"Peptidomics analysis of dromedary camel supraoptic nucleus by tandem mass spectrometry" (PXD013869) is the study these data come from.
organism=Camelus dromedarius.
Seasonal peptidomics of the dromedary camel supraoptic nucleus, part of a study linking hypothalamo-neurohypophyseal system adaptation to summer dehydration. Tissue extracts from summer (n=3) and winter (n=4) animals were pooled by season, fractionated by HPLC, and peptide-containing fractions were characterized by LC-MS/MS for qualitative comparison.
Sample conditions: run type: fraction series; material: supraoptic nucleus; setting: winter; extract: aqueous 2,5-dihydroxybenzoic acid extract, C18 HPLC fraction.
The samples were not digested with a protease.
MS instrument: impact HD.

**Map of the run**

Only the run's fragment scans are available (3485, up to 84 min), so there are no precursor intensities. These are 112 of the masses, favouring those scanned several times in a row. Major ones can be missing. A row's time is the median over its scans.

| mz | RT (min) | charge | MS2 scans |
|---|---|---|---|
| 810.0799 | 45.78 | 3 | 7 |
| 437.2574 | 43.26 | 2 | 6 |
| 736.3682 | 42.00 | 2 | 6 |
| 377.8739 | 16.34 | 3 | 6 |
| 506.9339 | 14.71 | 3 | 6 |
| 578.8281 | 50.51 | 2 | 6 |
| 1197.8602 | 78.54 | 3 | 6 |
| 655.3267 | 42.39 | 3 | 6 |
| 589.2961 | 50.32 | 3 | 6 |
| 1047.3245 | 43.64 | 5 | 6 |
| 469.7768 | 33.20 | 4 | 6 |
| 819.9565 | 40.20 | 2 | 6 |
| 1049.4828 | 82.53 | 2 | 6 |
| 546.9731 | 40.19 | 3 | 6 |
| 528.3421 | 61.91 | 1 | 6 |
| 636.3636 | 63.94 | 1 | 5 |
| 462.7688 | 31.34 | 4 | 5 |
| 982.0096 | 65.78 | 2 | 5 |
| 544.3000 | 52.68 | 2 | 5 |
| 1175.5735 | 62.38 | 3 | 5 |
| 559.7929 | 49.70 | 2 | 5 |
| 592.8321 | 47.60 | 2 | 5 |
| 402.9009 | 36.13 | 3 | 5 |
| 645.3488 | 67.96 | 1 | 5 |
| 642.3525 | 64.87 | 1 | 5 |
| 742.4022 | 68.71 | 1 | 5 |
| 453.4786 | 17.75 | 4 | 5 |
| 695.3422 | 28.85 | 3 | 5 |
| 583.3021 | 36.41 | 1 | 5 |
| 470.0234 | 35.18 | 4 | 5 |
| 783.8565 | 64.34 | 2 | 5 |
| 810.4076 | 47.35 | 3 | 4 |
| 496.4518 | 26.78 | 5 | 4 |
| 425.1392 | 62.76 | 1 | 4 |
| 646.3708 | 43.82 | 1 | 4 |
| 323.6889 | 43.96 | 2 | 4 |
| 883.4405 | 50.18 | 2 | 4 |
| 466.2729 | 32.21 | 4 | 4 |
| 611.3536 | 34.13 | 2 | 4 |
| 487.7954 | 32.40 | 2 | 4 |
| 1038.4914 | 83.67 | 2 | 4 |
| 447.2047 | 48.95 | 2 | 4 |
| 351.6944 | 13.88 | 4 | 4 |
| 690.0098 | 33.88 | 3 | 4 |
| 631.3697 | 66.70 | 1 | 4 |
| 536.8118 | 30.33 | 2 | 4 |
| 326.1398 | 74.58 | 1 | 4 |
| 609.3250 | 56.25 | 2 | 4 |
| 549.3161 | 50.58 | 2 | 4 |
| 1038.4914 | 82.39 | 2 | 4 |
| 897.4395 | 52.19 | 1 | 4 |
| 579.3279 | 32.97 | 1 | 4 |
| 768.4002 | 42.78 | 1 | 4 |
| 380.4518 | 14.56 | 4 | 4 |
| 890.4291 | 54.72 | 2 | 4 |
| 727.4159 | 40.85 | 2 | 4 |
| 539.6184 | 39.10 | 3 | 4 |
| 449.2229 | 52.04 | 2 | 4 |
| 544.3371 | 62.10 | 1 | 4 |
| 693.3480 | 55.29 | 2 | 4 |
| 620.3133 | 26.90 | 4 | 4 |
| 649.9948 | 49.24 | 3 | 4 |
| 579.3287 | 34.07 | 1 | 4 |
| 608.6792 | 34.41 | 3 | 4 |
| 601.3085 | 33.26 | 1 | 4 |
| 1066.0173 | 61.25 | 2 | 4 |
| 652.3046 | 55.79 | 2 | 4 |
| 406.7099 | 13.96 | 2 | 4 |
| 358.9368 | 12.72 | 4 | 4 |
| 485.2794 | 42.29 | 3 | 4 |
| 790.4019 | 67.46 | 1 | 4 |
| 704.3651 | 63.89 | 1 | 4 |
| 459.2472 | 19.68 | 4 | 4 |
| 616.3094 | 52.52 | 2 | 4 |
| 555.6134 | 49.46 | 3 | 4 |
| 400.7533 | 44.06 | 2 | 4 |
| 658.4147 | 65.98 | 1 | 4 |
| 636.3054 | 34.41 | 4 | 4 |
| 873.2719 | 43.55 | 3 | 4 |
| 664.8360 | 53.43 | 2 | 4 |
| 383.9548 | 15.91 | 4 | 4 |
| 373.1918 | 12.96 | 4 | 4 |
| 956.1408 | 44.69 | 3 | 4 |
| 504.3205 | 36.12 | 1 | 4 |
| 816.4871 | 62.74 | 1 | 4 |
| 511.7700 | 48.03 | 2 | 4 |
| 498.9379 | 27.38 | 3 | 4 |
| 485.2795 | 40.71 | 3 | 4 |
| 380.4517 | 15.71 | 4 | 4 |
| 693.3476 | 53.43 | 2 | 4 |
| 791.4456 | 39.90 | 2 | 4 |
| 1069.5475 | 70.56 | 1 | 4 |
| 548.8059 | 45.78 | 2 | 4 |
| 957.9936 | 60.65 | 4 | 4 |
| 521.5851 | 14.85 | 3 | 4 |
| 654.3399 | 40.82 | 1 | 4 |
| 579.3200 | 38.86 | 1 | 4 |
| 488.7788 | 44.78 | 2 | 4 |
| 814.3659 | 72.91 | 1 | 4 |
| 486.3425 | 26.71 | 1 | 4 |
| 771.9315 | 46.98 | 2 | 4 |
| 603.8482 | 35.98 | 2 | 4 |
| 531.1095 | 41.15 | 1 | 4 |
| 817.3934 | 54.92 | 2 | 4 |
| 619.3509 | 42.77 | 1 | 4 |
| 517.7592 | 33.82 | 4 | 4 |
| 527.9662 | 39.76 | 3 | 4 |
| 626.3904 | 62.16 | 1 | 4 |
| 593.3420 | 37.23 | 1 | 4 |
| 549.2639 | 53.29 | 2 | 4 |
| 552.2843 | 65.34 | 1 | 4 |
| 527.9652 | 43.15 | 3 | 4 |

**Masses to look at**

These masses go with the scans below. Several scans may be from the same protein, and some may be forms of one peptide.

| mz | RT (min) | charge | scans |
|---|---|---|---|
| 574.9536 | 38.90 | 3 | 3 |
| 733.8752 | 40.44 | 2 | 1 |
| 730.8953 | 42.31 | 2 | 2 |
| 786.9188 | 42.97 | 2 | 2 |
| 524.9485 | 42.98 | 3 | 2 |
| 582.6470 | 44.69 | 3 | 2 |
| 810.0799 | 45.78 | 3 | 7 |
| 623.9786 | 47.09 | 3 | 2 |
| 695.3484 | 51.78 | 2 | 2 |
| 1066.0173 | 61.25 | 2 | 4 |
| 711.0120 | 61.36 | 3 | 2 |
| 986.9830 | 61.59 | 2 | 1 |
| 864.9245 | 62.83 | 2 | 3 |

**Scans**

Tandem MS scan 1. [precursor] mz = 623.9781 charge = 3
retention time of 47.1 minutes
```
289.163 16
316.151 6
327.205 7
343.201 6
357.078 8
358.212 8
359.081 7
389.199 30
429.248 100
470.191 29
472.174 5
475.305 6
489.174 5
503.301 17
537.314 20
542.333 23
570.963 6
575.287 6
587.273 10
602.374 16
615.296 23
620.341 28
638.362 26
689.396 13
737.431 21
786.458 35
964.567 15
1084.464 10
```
Candidates, best first:
#1 PGPHPEPGEGEPFIPKGQ: probable
Protein: Sodium/hydrogen exchanger (Cadr_000013480, A0A5N4DB23)
Peak annotations: {"429.248": "y4", "542.333": "y5", "689.396": "y6", "786.458": "y7", "389.199": "b4", "615.296": "b6", "1084.464": "b11", "358.212": "internal PFI", "470.191": "internal PGEGE"}

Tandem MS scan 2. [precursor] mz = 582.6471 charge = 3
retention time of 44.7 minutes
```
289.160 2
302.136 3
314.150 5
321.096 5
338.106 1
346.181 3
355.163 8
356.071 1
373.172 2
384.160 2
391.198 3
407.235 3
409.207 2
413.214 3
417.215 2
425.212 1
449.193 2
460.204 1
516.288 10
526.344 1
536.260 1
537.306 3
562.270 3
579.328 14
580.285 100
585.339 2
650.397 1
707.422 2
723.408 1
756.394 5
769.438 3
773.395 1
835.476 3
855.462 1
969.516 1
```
Candidates, best first:
#1 [Acetyl]-ATSASSHLNKGIKQVY: probable
Protein: Glutamine synthetase (Cadr_000024262, A0A5N4CNZ8)
Peak annotations: {"409.207": "y3", "537.306": "y4", "650.397": "y5", "707.422": "y6", "302.136": "b3", "373.172": "b4", "460.204": "b5", "391.198": "y3-H2O", "355.163": "b4-H2O"}

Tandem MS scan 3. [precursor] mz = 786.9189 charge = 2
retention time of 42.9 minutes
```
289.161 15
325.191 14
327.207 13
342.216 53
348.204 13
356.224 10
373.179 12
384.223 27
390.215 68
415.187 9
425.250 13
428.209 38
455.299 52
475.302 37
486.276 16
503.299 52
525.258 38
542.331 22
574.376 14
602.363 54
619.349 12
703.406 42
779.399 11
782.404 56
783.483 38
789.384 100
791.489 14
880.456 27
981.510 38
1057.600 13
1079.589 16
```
Candidates, best first:
#1 NKVISELNGKNIED: probable
Protein: Large ribosomal subunit protein P2 (Cadr_000030534, A0A5N4BXR2)
Peak annotations: {"789.384": "y7", "342.216": "b3", "455.299": "b4", "542.331": "b5", "325.191": "b3-NH3", "384.223": "b7-NH3++"}

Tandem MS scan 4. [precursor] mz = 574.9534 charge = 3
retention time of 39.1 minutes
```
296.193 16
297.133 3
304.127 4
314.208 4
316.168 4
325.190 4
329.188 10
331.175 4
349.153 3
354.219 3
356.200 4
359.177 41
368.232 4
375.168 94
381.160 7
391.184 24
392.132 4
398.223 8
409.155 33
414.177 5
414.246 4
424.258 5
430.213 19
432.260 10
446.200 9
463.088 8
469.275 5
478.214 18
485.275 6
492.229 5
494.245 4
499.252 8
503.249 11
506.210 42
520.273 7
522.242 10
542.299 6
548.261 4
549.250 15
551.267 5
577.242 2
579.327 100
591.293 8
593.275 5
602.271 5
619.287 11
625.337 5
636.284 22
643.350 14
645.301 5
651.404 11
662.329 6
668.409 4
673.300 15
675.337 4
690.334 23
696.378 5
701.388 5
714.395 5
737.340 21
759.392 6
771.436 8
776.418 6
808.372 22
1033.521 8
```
Candidates, best first:
#1 PYNMLAPKATSGTKED: confident
Protein: Cytochrome c oxidase subunit 5B, mitochondrial (Cadr_000029869, A0A5N4CDV7)
Peak annotations: {"391.184": "y3", "492.229": "y4", "549.250": "y5", "636.284": "y6", "737.340": "y7", "808.372": "y8", "1033.521": "y10", "375.168": "b3", "506.210": "b4", "619.287": "b5", "690.334": "b6", "602.271": "b5-NH3", "673.300": "b6-NH3", "478.214": "a4", "316.168": "internal MLA", "359.177": "internal NML", "368.232": "internal APKA", "409.155": "internal YNM", "430.213": "internal NMLA", "485.275": "internal PKATS", "522.242": "internal YNML", "542.299": "internal PKATSG"}

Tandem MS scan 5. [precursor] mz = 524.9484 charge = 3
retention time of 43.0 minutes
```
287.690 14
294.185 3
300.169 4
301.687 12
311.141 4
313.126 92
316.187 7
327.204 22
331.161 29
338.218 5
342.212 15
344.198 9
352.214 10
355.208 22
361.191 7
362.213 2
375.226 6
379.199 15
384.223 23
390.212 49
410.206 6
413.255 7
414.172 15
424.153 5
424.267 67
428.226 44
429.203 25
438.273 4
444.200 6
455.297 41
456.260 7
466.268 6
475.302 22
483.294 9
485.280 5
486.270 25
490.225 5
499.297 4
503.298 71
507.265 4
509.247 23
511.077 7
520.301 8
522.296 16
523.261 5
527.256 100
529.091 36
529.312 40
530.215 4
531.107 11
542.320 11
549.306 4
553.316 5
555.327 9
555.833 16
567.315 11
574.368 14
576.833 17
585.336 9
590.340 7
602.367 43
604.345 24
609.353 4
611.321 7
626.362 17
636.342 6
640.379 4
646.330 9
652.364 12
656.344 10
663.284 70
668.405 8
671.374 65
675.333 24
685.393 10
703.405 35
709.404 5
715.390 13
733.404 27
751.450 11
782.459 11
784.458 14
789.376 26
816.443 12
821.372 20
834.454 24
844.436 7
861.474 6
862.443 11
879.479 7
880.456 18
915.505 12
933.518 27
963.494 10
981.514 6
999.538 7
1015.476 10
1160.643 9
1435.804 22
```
Same neutral mass as scan 3, in a different charge state and at about the same time. The peaks in common include that scan's b3, b4 and y7.
Candidates, best first:
#1 NKVISELNGKNIED: probable
Protein: Large ribosomal subunit protein P2 (Cadr_000030534, A0A5N4BXR2)
Peak annotations: {"675.333": "y6", "789.376": "y7", "342.212": "b3", "455.297": "b4", "671.374": "b6", "784.458": "b7", "438.273": "b4-NH3", "384.223": "b7-NH3++"}

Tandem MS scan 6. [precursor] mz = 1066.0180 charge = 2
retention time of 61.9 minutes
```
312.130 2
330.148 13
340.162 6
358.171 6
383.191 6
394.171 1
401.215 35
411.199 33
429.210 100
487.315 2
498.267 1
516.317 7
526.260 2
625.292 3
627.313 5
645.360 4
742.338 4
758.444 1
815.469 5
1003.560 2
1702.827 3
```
Candidates, best first:
#1 ASGGGVPTDEEQSTGLEREVL: probable
Protein: Cytochrome c oxidase subunit 5B, mitochondrial (Cadr_000029869, A0A5N4CDV7)
Peak annotations: {"516.317": "y4", "645.360": "y5", "758.444": "y6", "815.469": "y7", "1003.560": "y9", "1702.827": "y15", "330.148": "b5", "429.210": "b6", "526.260": "b7", "627.313": "b8", "742.338": "b9", "312.130": "b5-H2O", "411.199": "b6-H2O", "401.215": "a6", "498.267": "a7"}

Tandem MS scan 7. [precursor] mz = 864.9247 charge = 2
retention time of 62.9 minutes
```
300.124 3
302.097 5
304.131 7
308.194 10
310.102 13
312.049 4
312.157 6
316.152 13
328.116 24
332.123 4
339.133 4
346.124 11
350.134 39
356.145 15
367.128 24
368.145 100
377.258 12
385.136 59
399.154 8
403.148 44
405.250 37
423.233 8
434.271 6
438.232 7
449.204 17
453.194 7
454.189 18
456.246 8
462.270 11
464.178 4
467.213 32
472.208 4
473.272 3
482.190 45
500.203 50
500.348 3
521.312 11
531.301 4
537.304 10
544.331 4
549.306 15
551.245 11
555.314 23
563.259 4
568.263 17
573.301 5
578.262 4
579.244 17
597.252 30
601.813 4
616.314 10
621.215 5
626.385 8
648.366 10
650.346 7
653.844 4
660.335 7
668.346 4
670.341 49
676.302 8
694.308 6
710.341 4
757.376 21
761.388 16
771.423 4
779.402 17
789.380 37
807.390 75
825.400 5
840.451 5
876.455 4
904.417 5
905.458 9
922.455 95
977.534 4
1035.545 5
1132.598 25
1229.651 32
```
Candidates, best first:
#1 EESGPPPIPKETVDSF: confident
Protein: Amino acid transporter (Cadr_000018243, A0A5N4D7L9)
Peak annotations: {"368.145": "y3", "467.213": "y4", "568.263": "y5", "825.400": "y7", "922.455": "y8", "1035.545": "y9", "1132.598": "y10", "1229.651": "y11", "346.124": "b3", "403.148": "b4", "500.203": "b5", "597.252": "b6", "694.308": "b7", "807.390": "b8", "350.134": "y3-H2O", "449.204": "y4-H2O", "328.116": "b3-H2O", "385.136": "b4-H2O", "482.190": "b5-H2O", "579.244": "b6-H2O", "676.302": "b7-H2O", "789.380": "b8-H2O", "472.208": "a5", "316.152": "internal TVD", "405.250": "internal PPPI", "456.246": "internal PKET", "555.314": "internal PKETV", "670.341": "internal PKETVD"}

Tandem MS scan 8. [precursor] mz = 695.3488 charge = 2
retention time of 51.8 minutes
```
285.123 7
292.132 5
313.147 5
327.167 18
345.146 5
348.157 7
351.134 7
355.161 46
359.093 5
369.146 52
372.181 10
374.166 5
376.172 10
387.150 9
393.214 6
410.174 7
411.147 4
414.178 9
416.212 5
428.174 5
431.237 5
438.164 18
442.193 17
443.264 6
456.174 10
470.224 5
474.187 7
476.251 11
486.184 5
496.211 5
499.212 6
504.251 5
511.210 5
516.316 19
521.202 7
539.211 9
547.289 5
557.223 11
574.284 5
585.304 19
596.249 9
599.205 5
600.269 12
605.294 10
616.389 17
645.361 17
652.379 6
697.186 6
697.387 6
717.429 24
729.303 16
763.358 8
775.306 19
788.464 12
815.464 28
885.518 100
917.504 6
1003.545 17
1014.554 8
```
Compared with scan 6, this peptide measures about 741.34 Da lighter. The peaks in common include that scan's y4, y5, y7 and y9.
Candidates, best first:
#1 EEQSTGLEREVL: probable
Protein: Cytochrome c oxidase subunit 5B, mitochondrial (Cadr_000029869, A0A5N4CDV7)
Peak annotations: {"516.316": "y4", "645.361": "y5", "815.464": "y7", "1003.545": "y9", "387.150": "b3", "474.187": "b4", "369.146": "b3-H2O", "456.174": "b4-H2O", "557.223": "b5-H2O", "374.166": "internal QSTG"}

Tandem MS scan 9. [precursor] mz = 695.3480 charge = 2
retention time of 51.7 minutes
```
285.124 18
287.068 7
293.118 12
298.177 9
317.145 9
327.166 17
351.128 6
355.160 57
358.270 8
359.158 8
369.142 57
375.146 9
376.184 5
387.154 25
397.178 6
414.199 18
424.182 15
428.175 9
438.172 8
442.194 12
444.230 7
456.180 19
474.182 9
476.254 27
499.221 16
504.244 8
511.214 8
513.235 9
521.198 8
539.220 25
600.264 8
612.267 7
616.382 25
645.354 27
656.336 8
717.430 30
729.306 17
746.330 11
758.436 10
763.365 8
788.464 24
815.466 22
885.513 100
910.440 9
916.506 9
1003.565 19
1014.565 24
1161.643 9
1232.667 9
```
The same precursor as scan 8 and at about the same time. Shared peaks include that scan's b3, b4, y5 and y7.
Candidates, best first:
#1 EEQSTGLEREVL: probable
Protein: Cytochrome c oxidase subunit 5B, mitochondrial (Cadr_000029869, A0A5N4CDV7)
Peak annotations: {"645.354": "y5", "758.436": "y6", "815.466": "y7", "916.506": "y8", "387.154": "b3", "474.182": "b4", "369.142": "b3-H2O", "359.158": "a3", "317.145": "internal QST"}

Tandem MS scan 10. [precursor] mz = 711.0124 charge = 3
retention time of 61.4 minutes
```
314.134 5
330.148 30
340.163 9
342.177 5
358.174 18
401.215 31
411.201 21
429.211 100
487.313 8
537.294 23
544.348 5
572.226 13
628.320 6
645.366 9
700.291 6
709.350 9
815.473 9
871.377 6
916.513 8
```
Same neutral mass as scan 6, in a different charge state. Recurring here: scan 6's b6, y5 and y7.
Candidates, best first:
#1 ASGGGVPTDEEQSTGLEREVL: probable
Protein: Cytochrome c oxidase subunit 5B, mitochondrial (Cadr_000029869, A0A5N4CDV7)
Peak annotations: {"645.366": "y5", "815.473": "y7", "916.513": "y8", "429.211": "b6", "871.377": "b10", "628.320": "y5-NH3", "411.201": "b6-H2O", "401.215": "a6", "314.134": "internal PTD", "572.226": "internal PTDEE"}

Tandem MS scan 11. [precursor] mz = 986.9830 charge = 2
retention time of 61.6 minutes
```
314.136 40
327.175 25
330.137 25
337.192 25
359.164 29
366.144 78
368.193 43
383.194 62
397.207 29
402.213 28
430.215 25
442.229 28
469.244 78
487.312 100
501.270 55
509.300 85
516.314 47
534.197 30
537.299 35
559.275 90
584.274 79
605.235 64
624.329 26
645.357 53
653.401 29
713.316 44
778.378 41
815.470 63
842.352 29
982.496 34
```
Against scan 10, this peptide measures about 158.06 Da lighter. Shared peaks include scan 10's y5 and y7. Shifted by that mass: scan 10's b10 to 713.316 (b8 here).
Candidates, best first:
#1 GGGVPTDEEQSTGLEREVL: probable
Protein: Cytochrome c oxidase subunit 5B, mitochondrial (Cadr_000029869, A0A5N4CDV7)
Peak annotations: {"516.314": "y4", "645.357": "y5", "815.470": "y7", "368.193": "b5", "469.244": "b6", "584.274": "b7", "713.316": "b8", "842.352": "b9", "314.136": "internal PTD"}

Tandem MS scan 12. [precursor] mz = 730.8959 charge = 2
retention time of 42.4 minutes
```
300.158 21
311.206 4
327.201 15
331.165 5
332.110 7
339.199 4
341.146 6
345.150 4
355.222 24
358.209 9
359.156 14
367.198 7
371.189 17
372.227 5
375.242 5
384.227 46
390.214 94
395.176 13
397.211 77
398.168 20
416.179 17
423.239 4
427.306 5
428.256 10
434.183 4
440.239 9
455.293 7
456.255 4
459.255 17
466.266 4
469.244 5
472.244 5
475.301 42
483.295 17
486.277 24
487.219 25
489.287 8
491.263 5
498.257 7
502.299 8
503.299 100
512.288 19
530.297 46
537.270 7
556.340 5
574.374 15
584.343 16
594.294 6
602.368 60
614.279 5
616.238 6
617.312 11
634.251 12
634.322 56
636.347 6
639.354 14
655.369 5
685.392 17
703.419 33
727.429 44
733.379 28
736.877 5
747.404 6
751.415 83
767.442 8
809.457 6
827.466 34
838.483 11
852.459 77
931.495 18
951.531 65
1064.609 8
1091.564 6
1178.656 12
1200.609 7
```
Candidates, best first:
#1 TAAKSAPSIPKENF: probable
Protein: Malate dehydrogenase (Cadr_000018231, A0A5N4D7Q9)
Peak annotations: {"537.270": "y4", "634.322": "y5", "747.404": "y6", "931.495": "y8", "372.227": "b4", "459.255": "b5", "530.297": "b6", "827.466": "b9", "512.288": "b6-H2O", "809.457": "b9-H2O", "639.354": "b13-H2O++", "502.299": "a6"}

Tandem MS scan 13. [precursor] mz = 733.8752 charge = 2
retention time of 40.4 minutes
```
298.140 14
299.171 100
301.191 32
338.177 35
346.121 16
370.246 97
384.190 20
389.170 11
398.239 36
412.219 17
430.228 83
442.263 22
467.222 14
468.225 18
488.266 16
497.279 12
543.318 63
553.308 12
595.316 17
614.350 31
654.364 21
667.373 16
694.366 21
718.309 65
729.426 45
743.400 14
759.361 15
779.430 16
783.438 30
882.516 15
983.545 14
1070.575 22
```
Candidates, best first:
#1 TAKELAEEKETAF: confident
Protein: Malate dehydrogenase (Cadr_000018231, A0A5N4D7Q9)
Peak annotations: {"338.177": "y3", "467.222": "y4", "595.316": "y5", "301.191": "b3", "430.228": "b4", "543.318": "b5", "614.350": "b6", "743.400": "b7", "412.219": "b4-H2O", "299.171": "b6-NH3++"}

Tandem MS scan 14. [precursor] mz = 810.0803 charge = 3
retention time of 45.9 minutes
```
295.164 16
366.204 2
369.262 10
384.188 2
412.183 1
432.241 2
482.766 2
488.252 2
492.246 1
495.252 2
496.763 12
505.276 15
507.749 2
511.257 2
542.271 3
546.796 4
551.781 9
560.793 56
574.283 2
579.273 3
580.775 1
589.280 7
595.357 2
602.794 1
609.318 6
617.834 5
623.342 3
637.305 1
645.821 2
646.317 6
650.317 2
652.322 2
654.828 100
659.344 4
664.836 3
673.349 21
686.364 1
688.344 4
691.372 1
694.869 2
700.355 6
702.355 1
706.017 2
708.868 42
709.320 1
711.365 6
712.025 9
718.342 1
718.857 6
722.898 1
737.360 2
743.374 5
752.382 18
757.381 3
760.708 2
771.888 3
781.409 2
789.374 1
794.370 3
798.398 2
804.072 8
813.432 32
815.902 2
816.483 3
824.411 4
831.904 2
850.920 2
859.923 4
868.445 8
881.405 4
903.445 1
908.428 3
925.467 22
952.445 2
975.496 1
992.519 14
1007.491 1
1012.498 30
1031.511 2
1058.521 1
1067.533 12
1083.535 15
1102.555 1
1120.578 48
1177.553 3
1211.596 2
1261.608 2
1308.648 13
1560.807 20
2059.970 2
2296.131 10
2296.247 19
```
Candidates, best first:
#1 IVRPENGPEQPQASGSASKEAYI: confident
Protein: Transporter (Cadr_000020682, A0A5N4D091)
Peak annotations: {"295.164": "y2", "366.204": "y3", "623.342": "y5", "781.409": "y7", "868.445": "y8", "925.467": "y9", "1012.498": "y10", "1083.535": "y11", "542.271": "y11++", "1211.596": "y12", "1308.648": "y13", "654.828": "y13++", "718.857": "y14++", "831.904": "y16++", "2059.970": "y20", "369.262": "b3", "595.357": "b5", "432.241": "b8++", "992.519": "b9", "496.763": "b9++", "1120.578": "b10", "560.793": "b10++", "609.318": "b11++", "673.349": "b12++", "708.868": "b13++", "752.382": "b14++", "824.411": "b16++", "859.923": "b17++", "903.445": "b18++", "1067.533": "b21++", "645.821": "y13-H2O++", "646.317": "y13-NH3++", "975.496": "b9-NH3", "488.252": "b9-NH3++", "664.836": "b12-NH3++", "700.355": "b13-NH3++", "743.374": "b14-H2O++", "771.888": "b15-H2O++", "815.902": "b16-NH3++", "850.920": "b17-H2O++", "1058.521": "b21-H2O++", "804.072": "p-H2O+++", "384.188": "internal PQAS", "412.183": "internal GPEQ", "492.246": "internal KEAY"}

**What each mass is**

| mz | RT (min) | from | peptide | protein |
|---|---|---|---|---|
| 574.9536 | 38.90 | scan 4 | PYNMLAPKATSGTKED | Cytochrome c oxidase subunit 5B, mitochondrial (A0A5N4CDV7) |
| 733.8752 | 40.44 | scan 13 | TAKELAEEKETAF | Malate dehydrogenase (A0A5N4D7Q9) |
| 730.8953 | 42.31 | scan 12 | TAAKSAPSIPKENF | Malate dehydrogenase (A0A5N4D7Q9) |
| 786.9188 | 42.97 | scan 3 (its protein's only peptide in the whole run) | NKVISELNGKNIED | Large ribosomal subunit protein P2 (A0A5N4BXR2) (rests on one peptide) |
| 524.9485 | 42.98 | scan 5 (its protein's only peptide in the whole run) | NKVISELNGKNIED | Large ribosomal subunit protein P2 (A0A5N4BXR2) (rests on one peptide) |
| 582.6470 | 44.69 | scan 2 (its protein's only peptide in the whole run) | [Acetyl]-ATSASSHLNKGIKQVY | Glutamine synthetase (A0A5N4CNZ8) (rests on one peptide) |
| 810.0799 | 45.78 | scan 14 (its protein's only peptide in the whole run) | IVRPENGPEQPQASGSASKEAYI | Transporter (A0A5N4D091) (rests on one peptide) |
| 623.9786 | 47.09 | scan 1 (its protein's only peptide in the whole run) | PGPHPEPGEGEPFIPKGQ | Sodium/hydrogen exchanger (A0A5N4DB23) (rests on one peptide) |
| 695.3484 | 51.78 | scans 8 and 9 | EEQSTGLEREVL | Cytochrome c oxidase subunit 5B, mitochondrial (A0A5N4CDV7) |
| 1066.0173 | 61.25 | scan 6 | ASGGGVPTDEEQSTGLEREVL | Cytochrome c oxidase subunit 5B, mitochondrial (A0A5N4CDV7) |
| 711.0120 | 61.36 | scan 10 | ASGGGVPTDEEQSTGLEREVL | Cytochrome c oxidase subunit 5B, mitochondrial (A0A5N4CDV7) |
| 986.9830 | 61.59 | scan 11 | GGGVPTDEEQSTGLEREVL | Cytochrome c oxidase subunit 5B, mitochondrial (A0A5N4CDV7) |
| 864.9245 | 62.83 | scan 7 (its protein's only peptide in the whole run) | EESGPPPIPKETVDSF | Amino acid transporter (A0A5N4D7L9) (rests on one peptide) |

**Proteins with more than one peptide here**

- Scans 4, 6, 8, 9, 10 and 11: 4 peptides of Cytochrome c oxidase subunit 5B, mitochondrial (Cadr_000029869, A0A5N4CDV7). These scans cover residues 32-52 and 65-80 of its 133 residues.
- Scans 12 and 13: 2 peptides of Malate dehydrogenase (Cadr_000018231, A0A5N4D7Q9). These scans cover residues 139-152 and 316-328 of its 334 residues.